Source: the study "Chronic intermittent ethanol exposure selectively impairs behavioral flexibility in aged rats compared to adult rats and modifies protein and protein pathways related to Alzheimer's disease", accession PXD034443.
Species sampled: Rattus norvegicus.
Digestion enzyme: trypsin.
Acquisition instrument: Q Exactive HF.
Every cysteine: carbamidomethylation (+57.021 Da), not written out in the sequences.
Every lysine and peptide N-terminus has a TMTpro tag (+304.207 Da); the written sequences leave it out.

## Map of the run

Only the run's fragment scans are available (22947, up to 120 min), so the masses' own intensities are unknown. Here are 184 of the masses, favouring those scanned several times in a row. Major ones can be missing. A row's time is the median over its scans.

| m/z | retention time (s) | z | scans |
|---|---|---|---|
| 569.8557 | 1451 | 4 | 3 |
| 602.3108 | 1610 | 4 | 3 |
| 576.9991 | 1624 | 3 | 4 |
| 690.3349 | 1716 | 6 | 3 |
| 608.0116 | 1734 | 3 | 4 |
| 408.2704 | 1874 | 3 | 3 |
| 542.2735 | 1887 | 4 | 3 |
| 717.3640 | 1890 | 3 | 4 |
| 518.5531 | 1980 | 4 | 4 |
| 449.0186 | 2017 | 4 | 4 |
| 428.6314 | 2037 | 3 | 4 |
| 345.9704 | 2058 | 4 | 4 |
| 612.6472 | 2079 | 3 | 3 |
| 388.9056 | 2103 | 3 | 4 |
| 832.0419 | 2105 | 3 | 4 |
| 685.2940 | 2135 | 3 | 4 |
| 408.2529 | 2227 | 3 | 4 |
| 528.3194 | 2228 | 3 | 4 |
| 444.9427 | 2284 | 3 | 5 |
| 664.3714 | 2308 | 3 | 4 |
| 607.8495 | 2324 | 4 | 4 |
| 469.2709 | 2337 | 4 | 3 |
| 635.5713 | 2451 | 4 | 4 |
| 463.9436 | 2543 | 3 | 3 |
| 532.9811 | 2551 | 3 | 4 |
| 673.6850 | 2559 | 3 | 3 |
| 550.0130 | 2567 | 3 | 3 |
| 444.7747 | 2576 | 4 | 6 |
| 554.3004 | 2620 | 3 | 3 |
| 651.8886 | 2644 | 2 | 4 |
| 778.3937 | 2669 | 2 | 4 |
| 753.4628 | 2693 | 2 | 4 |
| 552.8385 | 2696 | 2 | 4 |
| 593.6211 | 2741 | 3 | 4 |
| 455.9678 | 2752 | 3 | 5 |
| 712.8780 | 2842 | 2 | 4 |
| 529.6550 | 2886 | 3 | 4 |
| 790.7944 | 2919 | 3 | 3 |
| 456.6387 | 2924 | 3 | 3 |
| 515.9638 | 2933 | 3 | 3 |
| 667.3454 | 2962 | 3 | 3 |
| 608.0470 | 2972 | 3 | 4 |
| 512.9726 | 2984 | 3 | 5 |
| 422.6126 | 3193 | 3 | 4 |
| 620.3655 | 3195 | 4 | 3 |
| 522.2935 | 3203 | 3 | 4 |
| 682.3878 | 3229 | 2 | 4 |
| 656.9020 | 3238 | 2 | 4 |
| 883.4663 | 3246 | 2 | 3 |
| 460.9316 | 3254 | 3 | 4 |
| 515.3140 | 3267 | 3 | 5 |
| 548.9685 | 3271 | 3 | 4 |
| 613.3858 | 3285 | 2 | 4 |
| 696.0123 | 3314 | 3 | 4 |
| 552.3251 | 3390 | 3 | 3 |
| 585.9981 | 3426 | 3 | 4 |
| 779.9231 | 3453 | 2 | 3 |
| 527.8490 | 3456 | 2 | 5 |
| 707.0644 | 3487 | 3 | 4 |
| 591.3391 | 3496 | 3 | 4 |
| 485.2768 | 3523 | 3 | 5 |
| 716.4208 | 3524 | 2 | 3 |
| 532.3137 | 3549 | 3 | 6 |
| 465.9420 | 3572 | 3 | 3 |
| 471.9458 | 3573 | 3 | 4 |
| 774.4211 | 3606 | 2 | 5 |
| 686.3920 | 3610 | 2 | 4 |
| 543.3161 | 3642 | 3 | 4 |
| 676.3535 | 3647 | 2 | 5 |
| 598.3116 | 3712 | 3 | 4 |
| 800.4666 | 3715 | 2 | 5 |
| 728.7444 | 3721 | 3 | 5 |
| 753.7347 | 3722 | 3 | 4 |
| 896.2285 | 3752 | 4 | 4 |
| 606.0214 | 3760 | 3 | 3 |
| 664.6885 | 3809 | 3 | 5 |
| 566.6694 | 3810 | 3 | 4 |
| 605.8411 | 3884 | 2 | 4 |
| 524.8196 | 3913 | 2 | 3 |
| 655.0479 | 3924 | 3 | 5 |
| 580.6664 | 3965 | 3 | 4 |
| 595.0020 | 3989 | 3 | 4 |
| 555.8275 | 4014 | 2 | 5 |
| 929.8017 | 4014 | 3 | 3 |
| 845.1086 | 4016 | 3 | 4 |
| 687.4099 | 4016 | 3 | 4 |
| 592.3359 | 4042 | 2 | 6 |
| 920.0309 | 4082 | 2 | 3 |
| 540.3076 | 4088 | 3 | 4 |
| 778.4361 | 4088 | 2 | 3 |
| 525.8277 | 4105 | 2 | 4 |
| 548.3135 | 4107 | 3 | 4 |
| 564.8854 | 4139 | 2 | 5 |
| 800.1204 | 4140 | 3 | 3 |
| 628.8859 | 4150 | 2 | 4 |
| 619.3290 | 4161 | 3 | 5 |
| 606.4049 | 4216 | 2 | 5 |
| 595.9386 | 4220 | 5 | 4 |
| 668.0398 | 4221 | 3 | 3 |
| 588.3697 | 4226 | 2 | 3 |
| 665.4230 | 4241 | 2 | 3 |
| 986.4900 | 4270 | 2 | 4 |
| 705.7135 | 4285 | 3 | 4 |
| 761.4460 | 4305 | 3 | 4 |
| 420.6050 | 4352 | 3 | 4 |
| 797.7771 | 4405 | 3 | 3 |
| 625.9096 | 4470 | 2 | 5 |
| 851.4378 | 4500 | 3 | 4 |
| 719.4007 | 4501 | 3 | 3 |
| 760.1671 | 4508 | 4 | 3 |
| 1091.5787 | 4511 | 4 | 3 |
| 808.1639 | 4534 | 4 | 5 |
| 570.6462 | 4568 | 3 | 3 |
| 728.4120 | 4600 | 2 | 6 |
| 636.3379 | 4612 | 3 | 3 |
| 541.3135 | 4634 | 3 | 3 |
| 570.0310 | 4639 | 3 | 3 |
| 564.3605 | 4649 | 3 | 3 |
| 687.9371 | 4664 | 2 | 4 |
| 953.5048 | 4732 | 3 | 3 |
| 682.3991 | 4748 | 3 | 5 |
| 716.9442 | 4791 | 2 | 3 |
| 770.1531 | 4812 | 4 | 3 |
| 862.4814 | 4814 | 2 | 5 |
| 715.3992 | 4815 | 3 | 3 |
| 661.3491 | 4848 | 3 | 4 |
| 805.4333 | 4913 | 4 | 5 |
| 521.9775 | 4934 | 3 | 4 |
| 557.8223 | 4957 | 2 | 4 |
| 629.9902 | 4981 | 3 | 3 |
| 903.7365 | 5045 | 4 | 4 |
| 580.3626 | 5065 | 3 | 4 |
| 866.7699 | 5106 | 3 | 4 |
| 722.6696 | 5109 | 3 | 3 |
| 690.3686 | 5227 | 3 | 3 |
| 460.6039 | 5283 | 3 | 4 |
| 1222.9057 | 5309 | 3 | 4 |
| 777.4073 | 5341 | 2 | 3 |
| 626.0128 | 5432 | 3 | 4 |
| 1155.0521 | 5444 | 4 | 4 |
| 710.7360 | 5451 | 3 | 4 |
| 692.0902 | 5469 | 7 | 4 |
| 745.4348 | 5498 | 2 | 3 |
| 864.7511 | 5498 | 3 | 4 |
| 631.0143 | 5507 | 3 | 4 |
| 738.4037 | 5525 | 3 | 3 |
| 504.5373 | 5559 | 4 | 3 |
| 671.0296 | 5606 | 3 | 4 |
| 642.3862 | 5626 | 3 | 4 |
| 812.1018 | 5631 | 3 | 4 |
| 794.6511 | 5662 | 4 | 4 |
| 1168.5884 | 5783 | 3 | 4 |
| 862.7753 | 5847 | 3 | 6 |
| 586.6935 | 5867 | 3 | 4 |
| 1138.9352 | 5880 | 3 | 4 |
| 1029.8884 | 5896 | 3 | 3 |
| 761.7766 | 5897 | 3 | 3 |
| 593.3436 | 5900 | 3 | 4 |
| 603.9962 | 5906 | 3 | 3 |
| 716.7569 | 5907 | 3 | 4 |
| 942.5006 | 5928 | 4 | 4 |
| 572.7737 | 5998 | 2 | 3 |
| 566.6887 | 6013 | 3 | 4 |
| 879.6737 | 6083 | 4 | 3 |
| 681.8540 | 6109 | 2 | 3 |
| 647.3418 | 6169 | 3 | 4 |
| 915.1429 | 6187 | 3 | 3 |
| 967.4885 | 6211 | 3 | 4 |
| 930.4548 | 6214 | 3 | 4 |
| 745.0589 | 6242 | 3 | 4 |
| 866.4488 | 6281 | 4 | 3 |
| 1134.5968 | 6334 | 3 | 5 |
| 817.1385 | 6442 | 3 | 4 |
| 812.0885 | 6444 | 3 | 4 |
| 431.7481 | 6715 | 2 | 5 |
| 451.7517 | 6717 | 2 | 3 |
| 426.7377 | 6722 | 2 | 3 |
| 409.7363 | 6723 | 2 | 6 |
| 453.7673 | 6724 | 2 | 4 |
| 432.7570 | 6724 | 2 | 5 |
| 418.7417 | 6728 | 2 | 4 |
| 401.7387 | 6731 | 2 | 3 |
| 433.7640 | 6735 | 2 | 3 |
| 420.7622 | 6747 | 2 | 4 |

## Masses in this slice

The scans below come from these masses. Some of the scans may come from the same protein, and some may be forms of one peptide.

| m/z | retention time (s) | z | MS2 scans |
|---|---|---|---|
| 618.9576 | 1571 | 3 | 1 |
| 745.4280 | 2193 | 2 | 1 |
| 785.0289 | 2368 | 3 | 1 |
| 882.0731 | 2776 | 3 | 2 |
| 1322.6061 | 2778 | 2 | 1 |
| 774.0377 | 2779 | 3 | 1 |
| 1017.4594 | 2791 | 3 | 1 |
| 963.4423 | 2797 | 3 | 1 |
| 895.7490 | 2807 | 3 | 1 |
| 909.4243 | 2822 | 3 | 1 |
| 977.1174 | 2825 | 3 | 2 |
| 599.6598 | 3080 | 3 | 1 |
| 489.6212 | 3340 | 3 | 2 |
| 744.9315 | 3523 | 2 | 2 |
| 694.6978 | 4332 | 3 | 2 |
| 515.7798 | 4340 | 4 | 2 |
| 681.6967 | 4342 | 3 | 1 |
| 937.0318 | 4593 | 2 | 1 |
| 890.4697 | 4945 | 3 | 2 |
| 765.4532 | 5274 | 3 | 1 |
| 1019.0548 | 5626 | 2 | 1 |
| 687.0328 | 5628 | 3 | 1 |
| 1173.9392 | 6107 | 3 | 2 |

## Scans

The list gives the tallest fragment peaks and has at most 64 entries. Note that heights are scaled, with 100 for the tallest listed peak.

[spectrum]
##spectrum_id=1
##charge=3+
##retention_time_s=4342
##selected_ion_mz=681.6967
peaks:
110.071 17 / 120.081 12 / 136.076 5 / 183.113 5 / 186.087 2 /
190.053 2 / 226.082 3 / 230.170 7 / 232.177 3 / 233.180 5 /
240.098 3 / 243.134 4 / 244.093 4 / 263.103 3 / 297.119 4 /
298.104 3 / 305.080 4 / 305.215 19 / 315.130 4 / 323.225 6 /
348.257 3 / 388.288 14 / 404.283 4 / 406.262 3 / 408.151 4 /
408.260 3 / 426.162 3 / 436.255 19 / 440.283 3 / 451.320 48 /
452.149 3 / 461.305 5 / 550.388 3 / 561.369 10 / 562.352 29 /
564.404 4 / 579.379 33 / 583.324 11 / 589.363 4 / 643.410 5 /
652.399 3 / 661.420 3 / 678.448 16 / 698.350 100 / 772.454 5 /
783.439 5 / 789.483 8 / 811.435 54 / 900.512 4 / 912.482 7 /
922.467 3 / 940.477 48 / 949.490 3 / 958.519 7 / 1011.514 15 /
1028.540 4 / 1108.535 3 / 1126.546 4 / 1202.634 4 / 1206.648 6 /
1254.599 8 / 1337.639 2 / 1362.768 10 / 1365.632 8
Best candidate: MFDLEANEQ(-nh3)VQK
Reliability: strong
From: A-type potassium channel modulatory protein DPP6 (Dpp6, P46101)
Peaks accounted for: 451.320 -> y1; 579.379 -> y2; 678.448 -> y3; 789.483 -> y4; 436.255 -> b1; 583.324 -> b2; 698.350 -> b3; 811.435 -> b4; 940.477 -> b5; 1011.514 -> b6; 1254.599 -> b8; 1365.632 -> b9; 561.369 -> y2-H2O; 562.352 -> y2-NH3; 661.420 -> y3-NH3; 772.454 -> y4-NH3; 900.512 -> y5-H2O; 922.467 -> b5-H2O; 1108.535 -> b7-NH3; 408.260 -> a1; 783.439 -> a4; 912.482 -> a5; 1337.639 -> a9; 186.087 -> AN internal; 226.082 -> NE-H2O internal; 243.134 -> LE internal; 244.093 -> NE internal; 263.103 -> FD internal; 297.119 -> EAN-H2O internal; 315.130 -> EAN internal; 426.162 -> ANEQ(-nh3) internal; 120.081 -> F immonium; 305.215 -> cleaved tag

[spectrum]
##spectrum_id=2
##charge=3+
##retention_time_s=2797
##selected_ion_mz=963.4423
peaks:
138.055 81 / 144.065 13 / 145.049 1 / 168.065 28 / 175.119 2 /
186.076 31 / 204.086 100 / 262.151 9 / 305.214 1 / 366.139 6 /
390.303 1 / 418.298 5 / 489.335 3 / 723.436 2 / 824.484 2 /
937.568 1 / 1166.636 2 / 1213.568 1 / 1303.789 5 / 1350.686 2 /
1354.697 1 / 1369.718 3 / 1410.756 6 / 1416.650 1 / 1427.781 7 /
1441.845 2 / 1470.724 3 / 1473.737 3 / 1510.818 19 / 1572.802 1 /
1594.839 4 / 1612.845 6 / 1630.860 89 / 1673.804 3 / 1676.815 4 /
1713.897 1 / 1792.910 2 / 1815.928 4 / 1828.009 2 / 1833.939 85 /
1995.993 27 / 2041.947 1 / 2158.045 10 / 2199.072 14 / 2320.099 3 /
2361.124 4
Best candidate: LAYATIN(HexNAc4Hex4)DSR
Reliability: strong
From: A-type potassium channel modulatory protein DPP6 (Dpp6, P46101)
Peaks accounted for: 175.119 -> y1; 262.151 -> y2; 418.298 -> b1; 489.335 -> b2; 723.436 -> b4; 824.484 -> b5; 937.568 -> b6; 1166.636 -> b8; 390.303 -> a1; 138.055 -> HexNAc fragment oxonium; 144.065 -> HexNAc fragment oxonium; 168.065 -> HexNAc-2H2O oxonium; 186.076 -> HexNAc-H2O oxonium; 204.086 -> HexNAc oxonium; 366.139 -> HexHexNAc oxonium; 1427.781 -> Y0; 1630.860 -> Y1; 1833.939 -> Y2; 1995.993 -> Y3; 2158.045 -> Y4; 2320.099 -> Y5; 305.214 -> cleaved tag

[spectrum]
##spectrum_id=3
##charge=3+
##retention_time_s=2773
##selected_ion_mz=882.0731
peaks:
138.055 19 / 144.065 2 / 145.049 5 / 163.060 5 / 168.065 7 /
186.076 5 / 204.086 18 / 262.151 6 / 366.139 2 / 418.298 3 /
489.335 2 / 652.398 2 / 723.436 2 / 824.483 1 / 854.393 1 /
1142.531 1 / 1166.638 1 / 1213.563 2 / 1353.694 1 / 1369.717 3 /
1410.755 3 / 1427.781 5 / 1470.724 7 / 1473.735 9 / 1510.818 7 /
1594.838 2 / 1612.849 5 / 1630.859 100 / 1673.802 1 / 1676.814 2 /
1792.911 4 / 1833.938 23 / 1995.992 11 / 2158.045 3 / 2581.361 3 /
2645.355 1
Best candidate: LAYATIN(HexNAc2Hex5)DSR
Reliability: strong
From: A-type potassium channel modulatory protein DPP6 (Dpp6, P46101)
Peaks accounted for: 262.151 -> y2; 418.298 -> b1; 489.335 -> b2; 652.398 -> b3; 723.436 -> b4; 824.483 -> b5; 1166.638 -> b8; 138.055 -> HexNAc fragment oxonium; 144.065 -> HexNAc fragment oxonium; 168.065 -> HexNAc-2H2O oxonium; 186.076 -> HexNAc-H2O oxonium; 204.086 -> HexNAc oxonium; 366.139 -> HexHexNAc oxonium; 1427.781 -> Y0; 1630.859 -> Y1; 1833.938 -> Y2; 1995.992 -> Y3; 2158.045 -> Y4

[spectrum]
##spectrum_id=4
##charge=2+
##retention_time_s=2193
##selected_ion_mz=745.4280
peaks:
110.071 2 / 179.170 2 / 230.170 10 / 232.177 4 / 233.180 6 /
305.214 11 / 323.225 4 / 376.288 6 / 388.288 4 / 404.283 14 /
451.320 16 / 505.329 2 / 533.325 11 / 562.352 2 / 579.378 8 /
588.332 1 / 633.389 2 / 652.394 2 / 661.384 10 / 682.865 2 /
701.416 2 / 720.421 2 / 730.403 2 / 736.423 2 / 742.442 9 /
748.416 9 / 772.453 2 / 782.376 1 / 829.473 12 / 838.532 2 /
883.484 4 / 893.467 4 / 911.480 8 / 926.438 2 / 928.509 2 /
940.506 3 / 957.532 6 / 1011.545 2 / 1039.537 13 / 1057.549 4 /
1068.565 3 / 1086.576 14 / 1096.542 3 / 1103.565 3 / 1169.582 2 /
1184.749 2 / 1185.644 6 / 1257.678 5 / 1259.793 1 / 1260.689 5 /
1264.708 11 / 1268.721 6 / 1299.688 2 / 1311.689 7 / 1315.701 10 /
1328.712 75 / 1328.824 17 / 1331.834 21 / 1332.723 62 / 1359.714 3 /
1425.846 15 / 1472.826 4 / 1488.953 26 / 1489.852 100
Best candidate: VEQSYQK
Reliability: very strong
From: Microtubule-actin cross-linking factor 1 (Macf1, D3ZHV2)
Peaks accounted for: 451.320 -> y1; 579.378 -> y2; 742.442 -> y3; 829.473 -> y4; 957.532 -> y5; 1086.576 -> y6; 404.283 -> b1; 533.325 -> b2; 661.384 -> b3; 748.416 -> b4; 911.480 -> b5; 1039.537 -> b6; 562.352 -> y2-NH3; 940.506 -> y5-NH3; 1068.565 -> y6-H2O; 730.403 -> b4-H2O; 893.467 -> b5-H2O; 376.288 -> a1; 505.329 -> a2; 633.389 -> a3; 720.421 -> a4; 883.484 -> a5; 1011.545 -> a6; 736.423 -> prec-H2O++; 1489.852 -> prec; 305.214 -> cleaved tag

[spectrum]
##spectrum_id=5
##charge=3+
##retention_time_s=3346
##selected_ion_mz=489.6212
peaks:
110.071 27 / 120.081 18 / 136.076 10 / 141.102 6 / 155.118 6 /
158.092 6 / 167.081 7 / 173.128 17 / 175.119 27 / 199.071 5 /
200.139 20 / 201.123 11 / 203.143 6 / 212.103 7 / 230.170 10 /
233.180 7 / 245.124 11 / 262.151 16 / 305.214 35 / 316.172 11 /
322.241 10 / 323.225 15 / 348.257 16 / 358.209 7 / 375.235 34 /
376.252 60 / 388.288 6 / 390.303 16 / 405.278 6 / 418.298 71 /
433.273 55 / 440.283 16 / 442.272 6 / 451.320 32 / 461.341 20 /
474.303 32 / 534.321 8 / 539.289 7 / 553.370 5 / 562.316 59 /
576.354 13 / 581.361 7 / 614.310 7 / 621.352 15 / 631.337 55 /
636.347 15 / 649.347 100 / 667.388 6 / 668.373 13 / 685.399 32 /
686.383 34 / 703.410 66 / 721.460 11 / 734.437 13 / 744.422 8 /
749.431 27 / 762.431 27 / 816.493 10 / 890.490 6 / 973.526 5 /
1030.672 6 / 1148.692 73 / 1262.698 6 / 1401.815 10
Best candidate: QESLQTVLSR at M+2
Reliability: strong
From: Microtubule-actin cross-linking factor 1 (Macf1, D3ZHV2)
Peaks accounted for: 175.119 -> y1; 262.151 -> y2; 375.235 -> y3; 474.303 -> y4; 703.410 -> y6; 816.493 -> y7; 433.273 -> b1; 562.316 -> b2; 649.347 -> b3; 762.431 -> b4; 890.490 -> b5; 158.092 -> y1-NH3; 245.124 -> y2-NH3; 358.209 -> y3-NH3; 685.399 -> y6-H2O; 686.383 -> y6-NH3; 631.337 -> b3-H2O; 744.422 -> b4-H2O; 973.526 -> b6-H2O; 405.278 -> a1; 534.321 -> a2; 621.352 -> a3; 734.437 -> a4; 173.128 -> SL-CO internal; 201.123 -> SL internal; 305.214 -> cleaved tag

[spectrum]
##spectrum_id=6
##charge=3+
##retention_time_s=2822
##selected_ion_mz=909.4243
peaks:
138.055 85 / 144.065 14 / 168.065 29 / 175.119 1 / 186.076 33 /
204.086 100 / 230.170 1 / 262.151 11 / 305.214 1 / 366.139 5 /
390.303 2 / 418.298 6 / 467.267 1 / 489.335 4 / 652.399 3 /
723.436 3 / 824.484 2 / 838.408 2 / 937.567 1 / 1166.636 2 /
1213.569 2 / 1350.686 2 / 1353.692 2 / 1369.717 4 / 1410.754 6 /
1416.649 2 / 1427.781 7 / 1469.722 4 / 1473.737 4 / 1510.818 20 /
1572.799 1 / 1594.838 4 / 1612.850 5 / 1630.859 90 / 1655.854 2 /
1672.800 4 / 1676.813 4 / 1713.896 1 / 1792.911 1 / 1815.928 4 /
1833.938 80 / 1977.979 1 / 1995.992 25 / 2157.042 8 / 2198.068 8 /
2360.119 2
Best candidate: LAYATIN(HexNAc4Hex3)DSR
Reliability: strong
From: A-type potassium channel modulatory protein DPP6 (Dpp6, P46101)
Peaks accounted for: 175.119 -> y1; 262.151 -> y2; 418.298 -> b1; 489.335 -> b2; 652.399 -> b3; 723.436 -> b4; 824.484 -> b5; 937.567 -> b6; 1166.636 -> b8; 390.303 -> a1; 138.055 -> HexNAc fragment oxonium; 144.065 -> HexNAc fragment oxonium; 168.065 -> HexNAc-2H2O oxonium; 186.076 -> HexNAc-H2O oxonium; 204.086 -> HexNAc oxonium; 366.139 -> HexHexNAc oxonium; 1427.781 -> Y0; 1630.859 -> Y1; 1833.938 -> Y2; 1995.992 -> Y3; 305.214 -> cleaved tag

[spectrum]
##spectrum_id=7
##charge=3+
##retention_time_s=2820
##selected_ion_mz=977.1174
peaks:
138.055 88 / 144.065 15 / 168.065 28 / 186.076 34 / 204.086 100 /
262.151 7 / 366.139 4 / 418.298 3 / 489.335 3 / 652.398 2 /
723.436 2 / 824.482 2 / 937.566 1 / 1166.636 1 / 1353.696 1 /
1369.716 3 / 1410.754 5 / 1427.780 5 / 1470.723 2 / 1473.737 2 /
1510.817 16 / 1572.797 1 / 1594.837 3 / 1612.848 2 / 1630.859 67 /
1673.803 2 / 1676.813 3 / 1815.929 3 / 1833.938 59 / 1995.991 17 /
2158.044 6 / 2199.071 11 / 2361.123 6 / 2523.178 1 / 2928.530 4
Best candidate: LAYATIN(HexNAc5Hex3)DSR
Reliability: strong
From: A-type potassium channel modulatory protein DPP6 (Dpp6, P46101)
Peaks accounted for: 262.151 -> y2; 418.298 -> b1; 489.335 -> b2; 652.398 -> b3; 723.436 -> b4; 824.482 -> b5; 937.566 -> b6; 1166.636 -> b8; 138.055 -> HexNAc fragment oxonium; 144.065 -> HexNAc fragment oxonium; 168.065 -> HexNAc-2H2O oxonium; 186.076 -> HexNAc-H2O oxonium; 204.086 -> HexNAc oxonium; 366.139 -> HexHexNAc oxonium; 1427.780 -> Y0; 1630.859 -> Y1; 1833.938 -> Y2; 1995.991 -> Y3; 2158.044 -> Y4

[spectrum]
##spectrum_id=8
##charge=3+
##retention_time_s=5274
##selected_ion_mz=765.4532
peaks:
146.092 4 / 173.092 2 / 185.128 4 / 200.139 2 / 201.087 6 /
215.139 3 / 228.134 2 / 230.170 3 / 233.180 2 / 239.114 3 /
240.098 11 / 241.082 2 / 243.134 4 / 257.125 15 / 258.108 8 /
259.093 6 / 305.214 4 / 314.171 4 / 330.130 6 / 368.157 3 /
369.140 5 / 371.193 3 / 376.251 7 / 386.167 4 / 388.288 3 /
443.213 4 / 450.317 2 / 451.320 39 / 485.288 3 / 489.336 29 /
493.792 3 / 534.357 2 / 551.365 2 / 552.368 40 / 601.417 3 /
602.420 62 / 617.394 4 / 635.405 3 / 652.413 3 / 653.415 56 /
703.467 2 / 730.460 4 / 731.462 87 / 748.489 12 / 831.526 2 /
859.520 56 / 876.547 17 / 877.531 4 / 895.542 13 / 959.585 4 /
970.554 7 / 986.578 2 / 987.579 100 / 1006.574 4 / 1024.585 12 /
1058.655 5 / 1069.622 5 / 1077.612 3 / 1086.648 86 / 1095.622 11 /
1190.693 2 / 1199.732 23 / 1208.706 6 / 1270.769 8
Best candidate: AILEQQVLAEELTTK
Reliability: very strong
From: Microtubule-actin cross-linking factor 1 (Macf1, D3ZHV2)
Peaks accounted for: 451.320 -> y1; 552.368 -> y2; 653.415 -> y3; 895.542 -> y5; 1024.585 -> y6; 1095.622 -> y7; 1208.706 -> y8; 376.251 -> b1; 489.336 -> b2; 602.420 -> b3; 731.462 -> b4; 859.520 -> b5; 987.579 -> b6; 1086.648 -> b7; 1199.732 -> b8; 1270.769 -> b9; 534.357 -> y2-H2O; 635.405 -> y3-H2O; 748.489 -> y4-H2O; 877.531 -> y5-H2O; 1006.574 -> y6-H2O; 1077.612 -> y7-H2O; 1190.693 -> y8-H2O; 970.554 -> b6-NH3; 1069.622 -> b7-NH3; 703.467 -> a4; 831.526 -> a5; 959.585 -> a6; 1058.655 -> a7; 173.092 -> AE-CO internal; 185.128 -> LA internal; 200.139 -> QV-CO internal; 201.087 -> AE internal; 215.139 -> LT internal; 228.134 -> QV internal; 240.098 -> EQ-H2O internal; 241.082 -> EE-H2O internal; 243.134 -> LE internal; 257.125 -> QQ internal; 258.108 -> EQ internal; 259.093 -> EE internal; 314.171 -> LAE internal; 330.130 -> AEE internal; 368.157 -> EQQ-H2O internal; 371.193 -> LEQ internal; 386.167 -> EQQ internal; 443.213 -> LAEE internal; 305.214 -> cleaved tag

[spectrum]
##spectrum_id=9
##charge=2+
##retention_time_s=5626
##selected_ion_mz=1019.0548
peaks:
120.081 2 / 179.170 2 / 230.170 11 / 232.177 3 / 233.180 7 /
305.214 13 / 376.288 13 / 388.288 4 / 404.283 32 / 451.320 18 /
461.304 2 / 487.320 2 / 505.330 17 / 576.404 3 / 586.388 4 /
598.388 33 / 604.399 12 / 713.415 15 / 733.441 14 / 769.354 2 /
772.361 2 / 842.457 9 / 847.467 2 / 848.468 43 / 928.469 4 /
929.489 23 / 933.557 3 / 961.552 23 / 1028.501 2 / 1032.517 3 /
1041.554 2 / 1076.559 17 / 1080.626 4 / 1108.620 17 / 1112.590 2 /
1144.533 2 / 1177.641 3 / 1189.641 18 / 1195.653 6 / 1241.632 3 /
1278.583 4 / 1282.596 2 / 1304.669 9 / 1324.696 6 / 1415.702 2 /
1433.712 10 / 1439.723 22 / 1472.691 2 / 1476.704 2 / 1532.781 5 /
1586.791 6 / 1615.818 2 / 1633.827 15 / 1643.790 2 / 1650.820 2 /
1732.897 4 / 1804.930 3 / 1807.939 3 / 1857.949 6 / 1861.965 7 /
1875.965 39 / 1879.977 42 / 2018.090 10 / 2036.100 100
Best candidate: VTVEDLFSEDFK
Reliability: very strong
From: A-type potassium channel modulatory protein DPP6 (Dpp6, P46101)
Peaks accounted for: 451.320 -> y1; 598.388 -> y2; 713.415 -> y3; 842.457 -> y4; 929.489 -> y5; 1076.559 -> y6; 1189.641 -> y7; 1304.669 -> y8; 1433.712 -> y9; 1532.781 -> y10; 1633.827 -> y11; 404.283 -> b1; 505.330 -> b2; 604.399 -> b3; 733.441 -> b4; 848.468 -> b5; 961.552 -> b6; 1108.620 -> b7; 1195.653 -> b8; 1324.696 -> b9; 1439.723 -> b10; 1586.791 -> b11; 1415.702 -> y9-H2O; 1615.818 -> y11-H2O; 487.320 -> b2-H2O; 586.388 -> b3-H2O; 1177.641 -> b8-H2O; 376.288 -> a1; 576.404 -> a3; 933.557 -> a6; 1080.626 -> a7; 120.081 -> F immonium; 305.214 -> cleaved tag

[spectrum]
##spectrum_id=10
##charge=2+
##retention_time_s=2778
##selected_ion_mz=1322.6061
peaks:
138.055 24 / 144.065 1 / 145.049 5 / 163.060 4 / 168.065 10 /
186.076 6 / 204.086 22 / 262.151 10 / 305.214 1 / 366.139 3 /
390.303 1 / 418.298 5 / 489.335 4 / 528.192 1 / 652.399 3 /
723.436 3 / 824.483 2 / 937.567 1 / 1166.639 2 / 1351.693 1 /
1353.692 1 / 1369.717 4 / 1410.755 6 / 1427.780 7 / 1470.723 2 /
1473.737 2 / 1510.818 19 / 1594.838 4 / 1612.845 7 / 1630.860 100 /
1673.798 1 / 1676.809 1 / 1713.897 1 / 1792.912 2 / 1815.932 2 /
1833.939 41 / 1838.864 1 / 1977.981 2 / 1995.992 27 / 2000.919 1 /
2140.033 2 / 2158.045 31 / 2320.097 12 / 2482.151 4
Best candidate: LAYATIN(HexNAc2Hex5)DSR
Reliability: strong
From: A-type potassium channel modulatory protein DPP6 (Dpp6, P46101)
Peaks accounted for: 262.151 -> y2; 418.298 -> b1; 489.335 -> b2; 652.399 -> b3; 723.436 -> b4; 824.483 -> b5; 937.567 -> b6; 1166.639 -> b8; 390.303 -> a1; 138.055 -> HexNAc fragment oxonium; 144.065 -> HexNAc fragment oxonium; 168.065 -> HexNAc-2H2O oxonium; 186.076 -> HexNAc-H2O oxonium; 204.086 -> HexNAc oxonium; 366.139 -> HexHexNAc oxonium; 528.192 -> Hex2HexNAc oxonium; 1427.780 -> Y0; 1630.860 -> Y1; 1833.939 -> Y2; 1995.992 -> Y3; 2158.045 -> Y4; 2320.097 -> Y5; 305.214 -> cleaved tag

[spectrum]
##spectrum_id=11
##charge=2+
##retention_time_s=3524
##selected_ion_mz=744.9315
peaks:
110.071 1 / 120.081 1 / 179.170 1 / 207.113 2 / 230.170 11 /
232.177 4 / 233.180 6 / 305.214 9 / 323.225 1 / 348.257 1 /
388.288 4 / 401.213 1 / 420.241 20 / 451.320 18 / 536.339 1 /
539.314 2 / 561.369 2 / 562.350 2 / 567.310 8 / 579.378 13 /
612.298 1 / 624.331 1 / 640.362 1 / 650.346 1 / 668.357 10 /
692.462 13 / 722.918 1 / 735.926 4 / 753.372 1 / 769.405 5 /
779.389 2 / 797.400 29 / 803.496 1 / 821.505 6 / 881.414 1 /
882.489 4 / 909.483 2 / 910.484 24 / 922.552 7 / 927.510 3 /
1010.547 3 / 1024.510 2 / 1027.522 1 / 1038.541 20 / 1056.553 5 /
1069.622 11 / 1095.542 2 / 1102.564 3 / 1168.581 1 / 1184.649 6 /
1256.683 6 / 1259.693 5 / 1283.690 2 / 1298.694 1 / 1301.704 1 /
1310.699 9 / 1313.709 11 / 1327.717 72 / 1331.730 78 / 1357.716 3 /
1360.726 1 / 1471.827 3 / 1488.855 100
Best candidate: DFTELQK
Reliability: very strong
From: Microtubule-actin cross-linking factor 1 (Macf1, D3ZHV2)
Peaks accounted for: 451.320 -> y1; 579.378 -> y2; 692.462 -> y3; 821.505 -> y4; 922.552 -> y5; 1069.622 -> y6; 420.241 -> b1; 567.310 -> b2; 668.357 -> b3; 797.400 -> b4; 910.484 -> b5; 1038.541 -> b6; 561.369 -> y2-H2O; 562.350 -> y2-NH3; 803.496 -> y4-H2O; 650.346 -> b3-H2O; 779.389 -> b4-H2O; 539.314 -> a2; 640.362 -> a3; 769.405 -> a4; 882.489 -> a5; 1010.547 -> a6; 735.926 -> prec-H2O++; 1488.855 -> prec; 120.081 -> F immonium; 305.214 -> cleaved tag

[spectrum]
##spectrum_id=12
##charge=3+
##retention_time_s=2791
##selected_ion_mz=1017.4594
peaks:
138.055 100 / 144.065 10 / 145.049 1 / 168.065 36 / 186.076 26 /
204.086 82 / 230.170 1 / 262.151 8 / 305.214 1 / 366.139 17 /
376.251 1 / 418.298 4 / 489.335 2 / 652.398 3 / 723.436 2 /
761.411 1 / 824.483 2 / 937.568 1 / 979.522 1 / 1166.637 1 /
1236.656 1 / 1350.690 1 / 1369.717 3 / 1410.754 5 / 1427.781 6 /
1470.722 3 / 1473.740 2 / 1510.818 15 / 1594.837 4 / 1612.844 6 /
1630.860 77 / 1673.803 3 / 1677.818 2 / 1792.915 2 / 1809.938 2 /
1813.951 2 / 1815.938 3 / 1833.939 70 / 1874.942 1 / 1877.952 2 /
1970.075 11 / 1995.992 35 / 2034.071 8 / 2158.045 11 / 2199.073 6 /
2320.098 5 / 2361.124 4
Best candidate: LAYATIN(HexNAc4Hex5)DSR
Reliability: strong
From: A-type potassium channel modulatory protein DPP6 (Dpp6, P46101)
Peaks accounted for: 262.151 -> y2; 418.298 -> b1; 489.335 -> b2; 652.398 -> b3; 723.436 -> b4; 824.483 -> b5; 937.568 -> b6; 1166.637 -> b8; 138.055 -> HexNAc fragment oxonium; 144.065 -> HexNAc fragment oxonium; 168.065 -> HexNAc-2H2O oxonium; 186.076 -> HexNAc-H2O oxonium; 204.086 -> HexNAc oxonium; 366.139 -> HexHexNAc oxonium; 1427.781 -> Y0; 1630.860 -> Y1; 1833.939 -> Y2; 1995.992 -> Y3; 2158.045 -> Y4; 2320.098 -> Y5; 305.214 -> cleaved tag

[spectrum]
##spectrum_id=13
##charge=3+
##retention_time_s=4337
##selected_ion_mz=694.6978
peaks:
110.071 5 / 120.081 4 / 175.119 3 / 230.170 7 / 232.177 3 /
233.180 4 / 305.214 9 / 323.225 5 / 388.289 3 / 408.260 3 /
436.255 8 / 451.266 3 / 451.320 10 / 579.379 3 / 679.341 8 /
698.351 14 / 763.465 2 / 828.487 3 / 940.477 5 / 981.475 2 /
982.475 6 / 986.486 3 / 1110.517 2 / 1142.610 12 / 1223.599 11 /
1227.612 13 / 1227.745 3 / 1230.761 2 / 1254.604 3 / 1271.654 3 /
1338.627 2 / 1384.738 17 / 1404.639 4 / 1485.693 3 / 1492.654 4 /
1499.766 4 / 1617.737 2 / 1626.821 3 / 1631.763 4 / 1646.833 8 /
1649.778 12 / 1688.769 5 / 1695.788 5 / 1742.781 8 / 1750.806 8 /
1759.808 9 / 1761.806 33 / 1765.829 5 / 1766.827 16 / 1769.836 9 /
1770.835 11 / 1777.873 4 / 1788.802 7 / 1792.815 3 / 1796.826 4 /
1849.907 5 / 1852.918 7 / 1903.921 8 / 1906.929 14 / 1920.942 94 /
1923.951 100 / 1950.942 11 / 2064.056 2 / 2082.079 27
Best candidate: unidentified

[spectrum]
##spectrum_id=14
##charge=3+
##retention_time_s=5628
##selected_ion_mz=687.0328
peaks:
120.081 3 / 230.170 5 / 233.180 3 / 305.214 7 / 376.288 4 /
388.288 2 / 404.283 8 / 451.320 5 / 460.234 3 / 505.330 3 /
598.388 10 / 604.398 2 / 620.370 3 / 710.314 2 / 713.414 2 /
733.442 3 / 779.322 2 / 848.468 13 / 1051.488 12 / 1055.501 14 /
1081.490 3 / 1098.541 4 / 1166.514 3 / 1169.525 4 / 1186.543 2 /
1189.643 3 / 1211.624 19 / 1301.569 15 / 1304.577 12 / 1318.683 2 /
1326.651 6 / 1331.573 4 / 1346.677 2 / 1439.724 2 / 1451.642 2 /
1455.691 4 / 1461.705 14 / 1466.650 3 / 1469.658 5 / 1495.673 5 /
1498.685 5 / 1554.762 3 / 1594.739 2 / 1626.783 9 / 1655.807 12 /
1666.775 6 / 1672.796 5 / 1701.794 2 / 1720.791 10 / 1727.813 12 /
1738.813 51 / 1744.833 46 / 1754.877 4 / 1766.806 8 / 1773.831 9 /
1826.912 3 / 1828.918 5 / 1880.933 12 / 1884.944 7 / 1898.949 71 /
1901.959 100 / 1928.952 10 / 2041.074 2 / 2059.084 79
Best candidate: none found

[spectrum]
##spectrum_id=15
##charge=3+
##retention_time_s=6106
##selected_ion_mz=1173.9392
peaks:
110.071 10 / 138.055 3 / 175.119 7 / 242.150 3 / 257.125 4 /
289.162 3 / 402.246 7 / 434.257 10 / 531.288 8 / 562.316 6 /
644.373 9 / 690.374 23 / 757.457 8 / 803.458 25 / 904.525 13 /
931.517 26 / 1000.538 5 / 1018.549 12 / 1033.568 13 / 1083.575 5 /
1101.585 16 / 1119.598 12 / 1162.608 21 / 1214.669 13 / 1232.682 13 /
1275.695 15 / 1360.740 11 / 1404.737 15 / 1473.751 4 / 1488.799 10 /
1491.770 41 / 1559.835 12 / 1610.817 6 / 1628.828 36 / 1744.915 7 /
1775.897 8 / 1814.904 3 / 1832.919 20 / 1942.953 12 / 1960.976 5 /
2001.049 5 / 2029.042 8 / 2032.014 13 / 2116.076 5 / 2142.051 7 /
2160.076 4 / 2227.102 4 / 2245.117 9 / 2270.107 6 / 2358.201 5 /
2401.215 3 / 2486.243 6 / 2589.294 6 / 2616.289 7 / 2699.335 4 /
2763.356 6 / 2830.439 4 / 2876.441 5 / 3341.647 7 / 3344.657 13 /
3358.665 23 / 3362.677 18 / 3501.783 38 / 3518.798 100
Best candidate: EQQLQSTLQQAQGFHSEIEEFLLELNR
Reliability: very strong
From: Microtubule-actin cross-linking factor 1 (Macf1, D3ZHV2)
Peaks accounted for: 175.119 -> y1; 289.162 -> y2; 402.246 -> y3; 531.288 -> y4; 644.373 -> y5; 757.457 -> y6; 904.525 -> y7; 1033.568 -> y8; 1162.608 -> y9; 1275.695 -> y10; 1404.737 -> y11; 1491.770 -> y12; 1628.828 -> y13; 1775.897 -> y14; 1832.919 -> y15; 1960.976 -> y16; 2032.014 -> y17; 2160.076 -> y18; 2401.215 -> y20; 2589.294 -> y22; 2830.439 -> y24; 434.257 -> b1; 562.316 -> b2; 690.374 -> b3; 803.458 -> b4; 931.517 -> b5; 1018.549 -> b6; 1119.598 -> b7; 1232.682 -> b8; 1360.740 -> b9; 1488.799 -> b10; 1559.835 -> b11; 1744.915 -> b13; 2029.042 -> b15; 2116.076 -> b16; 2245.117 -> b17; 2358.201 -> b18; 2616.289 -> b20; 2763.356 -> b21; 2876.441 -> b22; 1473.751 -> y12-H2O; 1610.817 -> y13-H2O; 1814.904 -> y15-H2O; 1942.953 -> y16-H2O; 2142.051 -> y18-H2O; 2270.107 -> y19-H2O; 2699.335 -> y23-H2O; 1000.538 -> b6-H2O; 1101.585 -> b7-H2O; 1214.669 -> b8-H2O; 2227.102 -> b17-H2O; 2001.049 -> a15; 242.150 -> QL internal; 257.125 -> QQ internal; 110.071 -> H immonium

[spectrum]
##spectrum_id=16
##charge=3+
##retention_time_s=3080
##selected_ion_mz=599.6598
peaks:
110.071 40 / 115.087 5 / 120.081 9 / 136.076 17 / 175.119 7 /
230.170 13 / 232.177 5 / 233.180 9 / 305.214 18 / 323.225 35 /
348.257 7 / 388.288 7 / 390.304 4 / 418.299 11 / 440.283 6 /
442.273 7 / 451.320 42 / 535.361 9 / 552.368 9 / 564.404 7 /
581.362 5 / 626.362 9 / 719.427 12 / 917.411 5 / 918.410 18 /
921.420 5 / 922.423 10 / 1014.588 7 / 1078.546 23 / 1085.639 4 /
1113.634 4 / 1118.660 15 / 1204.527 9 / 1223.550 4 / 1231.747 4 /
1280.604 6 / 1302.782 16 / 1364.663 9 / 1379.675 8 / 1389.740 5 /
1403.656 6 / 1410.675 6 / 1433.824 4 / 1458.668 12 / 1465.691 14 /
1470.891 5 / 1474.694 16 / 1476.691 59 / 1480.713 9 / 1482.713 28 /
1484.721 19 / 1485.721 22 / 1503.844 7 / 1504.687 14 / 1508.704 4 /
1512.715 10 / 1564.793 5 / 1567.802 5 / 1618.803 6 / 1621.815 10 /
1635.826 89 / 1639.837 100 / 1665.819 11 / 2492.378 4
Best candidate: LVSDANEQYK and a sodium ion in place of a proton (+21.982 Da), position not fixed by the fragments
Reliability: weak
From: Microtubule-actin cross-linking factor 1 (Macf1, D3ZHV2), if the peptide is right
Peaks accounted for: 451.320 -> y1; 1078.546 -> y6; 1280.604 -> y8; 1379.675 -> y9; 418.299 -> b1; 719.427 -> b4; 390.304 -> a1; 136.076 -> Y immonium; 305.214 -> cleaved tag

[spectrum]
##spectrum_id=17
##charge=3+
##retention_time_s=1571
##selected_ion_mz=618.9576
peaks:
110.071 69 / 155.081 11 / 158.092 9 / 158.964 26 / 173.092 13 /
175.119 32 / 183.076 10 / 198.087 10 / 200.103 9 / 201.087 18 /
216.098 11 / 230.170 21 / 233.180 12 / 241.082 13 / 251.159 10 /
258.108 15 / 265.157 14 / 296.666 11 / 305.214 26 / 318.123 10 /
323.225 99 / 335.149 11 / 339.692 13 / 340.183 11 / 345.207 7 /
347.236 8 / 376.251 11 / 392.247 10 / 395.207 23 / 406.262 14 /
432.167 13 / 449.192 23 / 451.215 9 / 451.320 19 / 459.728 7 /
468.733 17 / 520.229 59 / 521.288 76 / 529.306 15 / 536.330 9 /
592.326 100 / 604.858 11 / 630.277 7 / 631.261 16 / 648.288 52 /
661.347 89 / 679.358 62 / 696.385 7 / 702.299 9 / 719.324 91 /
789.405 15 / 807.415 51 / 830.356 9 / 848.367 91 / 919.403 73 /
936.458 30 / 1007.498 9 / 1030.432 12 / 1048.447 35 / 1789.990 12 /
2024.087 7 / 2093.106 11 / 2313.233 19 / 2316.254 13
Best candidate: TDASQEAEAQANCR
Reliability: very strong
From: Exportin-5 (Xpo5, A0A8I6AKL8)
Peaks accounted for: 175.119 -> y1; 335.149 -> y2; 449.192 -> y3; 520.229 -> y4; 648.288 -> y5; 719.324 -> y6; 848.367 -> y7; 919.403 -> y8; 1048.447 -> y9; 406.262 -> b1; 521.288 -> b2; 592.326 -> b3; 679.358 -> b4; 807.415 -> b5; 936.458 -> b6; 1007.498 -> b7; 158.092 -> y1-NH3; 318.123 -> y2-NH3; 432.167 -> y3-NH3; 631.261 -> y5-NH3; 702.299 -> y6-NH3; 830.356 -> y7-H2O; 1030.432 -> y9-H2O; 661.347 -> b4-H2O; 789.405 -> b5-H2O; 173.092 -> EA-CO internal; 183.076 -> EA-H2O internal; 198.087 -> SQ-H2O internal; 200.103 -> AQ internal; 201.087 -> EA internal; 216.098 -> SQ internal; 258.108 -> QE internal; 305.214 -> cleaved tag

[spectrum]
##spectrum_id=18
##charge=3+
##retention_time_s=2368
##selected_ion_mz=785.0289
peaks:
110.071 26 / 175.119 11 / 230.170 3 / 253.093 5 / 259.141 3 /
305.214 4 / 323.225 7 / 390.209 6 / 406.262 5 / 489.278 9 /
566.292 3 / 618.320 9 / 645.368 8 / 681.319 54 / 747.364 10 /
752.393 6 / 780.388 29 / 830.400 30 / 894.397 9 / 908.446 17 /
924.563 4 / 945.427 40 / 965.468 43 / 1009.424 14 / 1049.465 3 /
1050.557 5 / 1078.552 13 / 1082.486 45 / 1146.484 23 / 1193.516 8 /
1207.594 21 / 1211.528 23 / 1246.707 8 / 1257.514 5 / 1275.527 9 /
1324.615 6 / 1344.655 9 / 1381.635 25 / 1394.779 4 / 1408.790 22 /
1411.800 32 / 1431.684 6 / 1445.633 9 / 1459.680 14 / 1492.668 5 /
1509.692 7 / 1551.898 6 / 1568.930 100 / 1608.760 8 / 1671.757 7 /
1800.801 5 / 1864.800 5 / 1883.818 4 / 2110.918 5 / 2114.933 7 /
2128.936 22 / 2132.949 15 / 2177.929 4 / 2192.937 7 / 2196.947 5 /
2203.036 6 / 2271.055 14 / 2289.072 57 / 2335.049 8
Best candidate: TCDVQGLEHDM(ox)EEVNTR
Reliability: very strong
From: Microtubule-actin cross-linking factor 1 (Macf1, D3ZHV2)
Peaks accounted for: 175.119 -> y1; 390.209 -> y3; 489.278 -> y4; 618.320 -> y5; 747.364 -> y6; 894.397 -> y7; 1009.424 -> y8; 1146.484 -> y9; 1275.527 -> y10; 1445.633 -> y12; 406.262 -> b1; 566.292 -> b2; 681.319 -> b3; 780.388 -> b4; 908.446 -> b5; 965.468 -> b6; 1078.552 -> b7; 1207.594 -> b8; 1344.655 -> b9; 1459.680 -> b10; 1864.800 -> b13; 259.141 -> y2-NH3; 830.400 -> y7-CH4SO; 945.427 -> y8-CH4SO; 1082.486 -> y9-CH4SO; 1211.528 -> y10-CH4SO; 1257.514 -> y10-H2O; 1324.615 -> y11-CH4SO; 1381.635 -> y12-CH4SO; 1509.692 -> y13-CH4SO; 1608.760 -> y14-CH4SO; 1883.818 -> y16-CH4SO; 1671.757 -> b12-CH4SO; 1800.801 -> b13-CH4SO; 752.393 -> a4; 1050.557 -> a7; 1431.684 -> a10; 110.071 -> H immonium; 305.214 -> cleaved tag

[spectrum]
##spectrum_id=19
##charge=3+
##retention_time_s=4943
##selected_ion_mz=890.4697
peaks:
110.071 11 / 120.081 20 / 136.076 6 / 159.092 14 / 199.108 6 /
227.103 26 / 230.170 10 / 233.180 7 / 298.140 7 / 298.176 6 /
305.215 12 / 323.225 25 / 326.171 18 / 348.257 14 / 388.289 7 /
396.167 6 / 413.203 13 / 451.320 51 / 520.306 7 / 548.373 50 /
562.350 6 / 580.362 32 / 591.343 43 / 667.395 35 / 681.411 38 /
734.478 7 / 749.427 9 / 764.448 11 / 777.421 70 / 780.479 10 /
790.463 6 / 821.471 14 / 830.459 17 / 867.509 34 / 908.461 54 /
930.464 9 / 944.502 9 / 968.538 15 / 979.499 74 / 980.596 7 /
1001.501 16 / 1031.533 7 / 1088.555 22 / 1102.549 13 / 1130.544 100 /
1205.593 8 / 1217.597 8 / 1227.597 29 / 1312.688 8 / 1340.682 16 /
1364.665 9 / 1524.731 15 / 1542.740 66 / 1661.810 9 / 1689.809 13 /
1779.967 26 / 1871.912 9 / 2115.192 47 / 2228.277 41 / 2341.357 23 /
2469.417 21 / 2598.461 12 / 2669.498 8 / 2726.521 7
Best candidate: Q(-nh3)FHETAEPISDFLSVTEK
Reliability: moderate
From: Microtubule-actin cross-linking factor 1 (Macf1, D3ZHV2), if the peptide is right
Peaks accounted for: 451.320 -> y1; 580.362 -> y2; 681.411 -> y3; 780.479 -> y4; 867.509 -> y5; 980.596 -> y6; 930.464 -> b5; 1001.501 -> b6; 1130.544 -> b7; 1227.597 -> b8; 1340.682 -> b9; 1542.740 -> b11; 1689.809 -> b12; 562.350 -> y2-H2O; 1312.688 -> y9-NH3; 1524.731 -> b11-H2O; 1871.912 -> b14-H2O; 1102.549 -> a7; 1661.810 -> a12; 298.140 -> AEP internal; 298.176 -> PIS internal; 413.203 -> PISD internal; 110.071 -> H immonium; 120.081 -> F immonium; 305.215 -> cleaved tag

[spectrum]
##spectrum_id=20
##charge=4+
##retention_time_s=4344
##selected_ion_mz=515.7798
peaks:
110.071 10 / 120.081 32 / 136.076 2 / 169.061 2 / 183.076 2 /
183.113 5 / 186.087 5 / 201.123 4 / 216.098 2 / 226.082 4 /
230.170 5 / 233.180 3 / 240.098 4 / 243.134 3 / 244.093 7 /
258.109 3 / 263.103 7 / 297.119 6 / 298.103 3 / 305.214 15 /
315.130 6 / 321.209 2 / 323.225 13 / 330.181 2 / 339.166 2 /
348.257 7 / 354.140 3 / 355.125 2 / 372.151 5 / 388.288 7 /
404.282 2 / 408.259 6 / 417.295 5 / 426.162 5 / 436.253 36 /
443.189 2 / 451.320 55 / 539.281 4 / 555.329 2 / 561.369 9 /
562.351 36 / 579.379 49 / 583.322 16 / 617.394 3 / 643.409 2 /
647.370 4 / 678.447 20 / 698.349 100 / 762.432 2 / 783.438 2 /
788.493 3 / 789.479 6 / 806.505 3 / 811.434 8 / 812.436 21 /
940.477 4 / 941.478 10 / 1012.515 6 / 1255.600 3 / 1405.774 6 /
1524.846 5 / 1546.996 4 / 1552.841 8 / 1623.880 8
Compared with scan 1, this peptide measures about 17.02 Da heavier. Shared peaks include that scan's b1, b2, b3, b4, b5, y1, y2 and y3. Shifted by that mass: scan 1's y4 to 806.505.
Best candidate: MFDLEANEQVQK
Reliability: very strong
From: A-type potassium channel modulatory protein DPP6 (Dpp6, P46101)
Peaks accounted for: 451.320 -> y1; 579.379 -> y2; 678.447 -> y3; 806.505 -> y4; 436.253 -> b1; 583.322 -> b2; 698.349 -> b3; 811.434 -> b4; 940.477 -> b5; 561.369 -> y2-H2O; 562.351 -> y2-NH3; 788.493 -> y4-H2O; 789.479 -> y4-NH3; 408.259 -> a1; 555.329 -> a2; 783.438 -> a4; 186.087 -> AN internal; 216.098 -> NE-CO internal; 226.082 -> NE-H2O internal; 240.098 -> EQ-H2O internal; 243.134 -> LE internal; 244.093 -> NE internal; 258.109 -> EQ internal; 263.103 -> FD internal; 297.119 -> EAN-H2O internal; 315.130 -> EAN internal; 354.140 -> NEQ-H2O internal; 372.151 -> NEQ internal; 443.189 -> ANEQ internal; 120.081 -> F immonium; 305.214 -> cleaved tag

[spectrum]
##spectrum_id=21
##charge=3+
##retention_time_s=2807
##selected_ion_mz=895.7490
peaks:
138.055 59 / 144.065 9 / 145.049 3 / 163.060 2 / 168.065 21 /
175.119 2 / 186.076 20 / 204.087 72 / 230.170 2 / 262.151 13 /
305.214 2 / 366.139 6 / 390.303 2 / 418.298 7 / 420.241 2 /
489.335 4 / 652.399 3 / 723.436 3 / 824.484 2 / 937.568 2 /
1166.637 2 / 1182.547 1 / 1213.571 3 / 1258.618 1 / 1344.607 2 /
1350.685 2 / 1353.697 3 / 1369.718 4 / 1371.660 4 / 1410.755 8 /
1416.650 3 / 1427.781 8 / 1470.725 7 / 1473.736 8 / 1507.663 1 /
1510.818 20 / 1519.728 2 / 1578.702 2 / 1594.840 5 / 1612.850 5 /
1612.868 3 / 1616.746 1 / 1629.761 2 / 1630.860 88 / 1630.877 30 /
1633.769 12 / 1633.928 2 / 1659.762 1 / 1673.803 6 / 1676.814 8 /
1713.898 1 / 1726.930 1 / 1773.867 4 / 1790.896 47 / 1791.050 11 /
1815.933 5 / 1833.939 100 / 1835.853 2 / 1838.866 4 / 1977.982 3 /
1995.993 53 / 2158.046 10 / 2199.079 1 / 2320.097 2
Best candidate: LAYATIN(HexNAc3Hex4)DSR
Reliability: strong
From: A-type potassium channel modulatory protein DPP6 (Dpp6, P46101)
Peaks accounted for: 175.119 -> y1; 262.151 -> y2; 418.298 -> b1; 489.335 -> b2; 652.399 -> b3; 723.436 -> b4; 824.484 -> b5; 937.568 -> b6; 1166.637 -> b8; 390.303 -> a1; 138.055 -> HexNAc fragment oxonium; 144.065 -> HexNAc fragment oxonium; 168.065 -> HexNAc-2H2O oxonium; 186.076 -> HexNAc-H2O oxonium; 204.087 -> HexNAc oxonium; 366.139 -> HexHexNAc oxonium; 1427.781 -> Y0; 1630.860 -> Y1; 1833.939 -> Y2; 1995.993 -> Y3; 2158.046 -> Y4; 2320.097 -> Y5; 305.214 -> cleaved tag

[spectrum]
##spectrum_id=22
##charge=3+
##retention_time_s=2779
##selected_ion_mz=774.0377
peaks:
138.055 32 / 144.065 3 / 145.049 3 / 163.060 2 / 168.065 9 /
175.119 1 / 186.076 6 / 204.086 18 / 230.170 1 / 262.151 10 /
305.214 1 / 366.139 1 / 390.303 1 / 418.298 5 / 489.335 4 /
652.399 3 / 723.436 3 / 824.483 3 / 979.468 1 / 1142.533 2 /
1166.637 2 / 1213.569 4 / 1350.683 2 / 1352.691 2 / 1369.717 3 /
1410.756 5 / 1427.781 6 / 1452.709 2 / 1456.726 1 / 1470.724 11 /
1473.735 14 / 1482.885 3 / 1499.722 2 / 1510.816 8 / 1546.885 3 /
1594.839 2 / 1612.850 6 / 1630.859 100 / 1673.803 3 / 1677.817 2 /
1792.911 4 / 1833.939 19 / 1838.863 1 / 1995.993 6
Best candidate: LAYATIN(HexNAc2Hex3)DSR
Reliability: strong
From: A-type potassium channel modulatory protein DPP6 (Dpp6, P46101)
Peaks accounted for: 175.119 -> y1; 262.151 -> y2; 418.298 -> b1; 489.335 -> b2; 652.399 -> b3; 723.436 -> b4; 824.483 -> b5; 1166.637 -> b8; 390.303 -> a1; 138.055 -> HexNAc fragment oxonium; 144.065 -> HexNAc fragment oxonium; 168.065 -> HexNAc-2H2O oxonium; 186.076 -> HexNAc-H2O oxonium; 204.086 -> HexNAc oxonium; 366.139 -> HexHexNAc oxonium; 1427.781 -> Y0; 1630.859 -> Y1; 1833.939 -> Y2; 1995.993 -> Y3; 305.214 -> cleaved tag

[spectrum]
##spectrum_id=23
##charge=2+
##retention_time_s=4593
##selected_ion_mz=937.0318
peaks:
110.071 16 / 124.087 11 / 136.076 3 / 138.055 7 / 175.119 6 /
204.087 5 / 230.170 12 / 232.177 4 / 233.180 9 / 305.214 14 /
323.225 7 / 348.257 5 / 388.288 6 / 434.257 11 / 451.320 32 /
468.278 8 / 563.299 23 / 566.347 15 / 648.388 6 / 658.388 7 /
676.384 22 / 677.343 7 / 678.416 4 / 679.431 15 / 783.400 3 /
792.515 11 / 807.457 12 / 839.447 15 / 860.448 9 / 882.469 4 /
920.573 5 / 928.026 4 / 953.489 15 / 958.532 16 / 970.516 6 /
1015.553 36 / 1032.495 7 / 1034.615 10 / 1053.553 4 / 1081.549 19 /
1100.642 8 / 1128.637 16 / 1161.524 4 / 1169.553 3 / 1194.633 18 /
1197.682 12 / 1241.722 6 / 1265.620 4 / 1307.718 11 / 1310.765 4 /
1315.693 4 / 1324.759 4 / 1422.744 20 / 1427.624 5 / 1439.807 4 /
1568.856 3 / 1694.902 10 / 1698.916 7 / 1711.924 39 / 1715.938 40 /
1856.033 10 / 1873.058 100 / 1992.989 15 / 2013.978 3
Best candidate: EEIYNQLLDK
Reliability: very strong
From: Microtubule-actin cross-linking factor 1 (Macf1, D3ZHV2)
Peaks accounted for: 451.320 -> y1; 566.347 -> y2; 679.431 -> y3; 792.515 -> y4; 920.573 -> y5; 1034.615 -> y6; 1197.682 -> y7; 1310.765 -> y8; 1439.807 -> y9; 434.257 -> b1; 563.299 -> b2; 676.384 -> b3; 839.447 -> b4; 953.489 -> b5; 1081.549 -> b6; 1194.633 -> b7; 1307.718 -> b8; 1422.744 -> b9; 648.388 -> a3; 1053.553 -> a6; 928.026 -> prec-H2O++; 1873.058 -> prec; 136.076 -> Y immonium; 305.214 -> cleaved tag

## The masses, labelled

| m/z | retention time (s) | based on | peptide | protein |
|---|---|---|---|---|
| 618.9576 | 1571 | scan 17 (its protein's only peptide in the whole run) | TDASQEAEAQANCR | Xpo5 (rests on one peptide) |
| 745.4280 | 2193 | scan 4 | VEQSYQK | Macf1 |
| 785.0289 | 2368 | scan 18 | TCDVQGLEHDM(ox)EEVNTR | Macf1 |
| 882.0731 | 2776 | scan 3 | LAYATIN(HexNAc2Hex5)DSR | Dpp6 |
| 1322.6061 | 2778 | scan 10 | LAYATIN(HexNAc2Hex5)DSR | Dpp6 |
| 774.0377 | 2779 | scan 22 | LAYATIN(HexNAc2Hex3)DSR | Dpp6 |
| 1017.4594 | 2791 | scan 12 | LAYATIN(HexNAc4Hex5)DSR | Dpp6 |
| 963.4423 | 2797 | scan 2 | LAYATIN(HexNAc4Hex4)DSR | Dpp6 |
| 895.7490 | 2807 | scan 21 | LAYATIN(HexNAc3Hex4)DSR | Dpp6 |
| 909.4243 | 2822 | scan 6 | LAYATIN(HexNAc4Hex3)DSR | Dpp6 |
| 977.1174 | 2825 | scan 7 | LAYATIN(HexNAc5Hex3)DSR | Dpp6 |
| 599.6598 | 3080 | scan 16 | LVSDANEQYK + a sodium ion in place of a proton (+21.982 Da) (site open) (only a guess) | Macf1, if the peptide is right |
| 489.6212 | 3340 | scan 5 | QESLQTVLSR at M+2 | Macf1 |
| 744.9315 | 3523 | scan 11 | DFTELQK | Macf1 |
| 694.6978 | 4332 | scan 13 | no label | - |
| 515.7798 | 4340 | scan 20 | MFDLEANEQVQK | Dpp6 |
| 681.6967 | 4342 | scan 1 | MFDLEANEQ(-nh3)VQK | Dpp6 |
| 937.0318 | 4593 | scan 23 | EEIYNQLLDK | Macf1 |
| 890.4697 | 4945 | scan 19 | Q(-nh3)FHETAEPISDFLSVTEK (uncertain) | Macf1, if the peptide is right |
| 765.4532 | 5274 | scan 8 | AILEQQVLAEELTTK | Macf1 |
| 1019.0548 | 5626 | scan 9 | VTVEDLFSEDFK | Dpp6 |
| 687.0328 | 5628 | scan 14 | no label | - |
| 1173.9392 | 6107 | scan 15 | EQQLQSTLQQAQGFHSEIEEFLLELNR | Macf1 |

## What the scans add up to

- Scans 1, 2, 3, 6, 7, 9, 10, 12, 20, 21 and 22: 3 peptides of A-type potassium channel modulatory protein DPP6 (Dpp6, P46101). These scans cover residues 125-136, 307-316 and 567-578 of its 859 residues.
- Scans 4, 5, 8, 11, 15, 18 and 23: 7 peptides of Microtubule-actin cross-linking factor 1 (Macf1, D3ZHV2). These scans cover residues 936-942, 1463-1477, 2240-2246, 2390-2399, 3241-3257, 4366-4392 and 4428-4437 of its 5430 residues. Scans 16 and 19 may belong here too.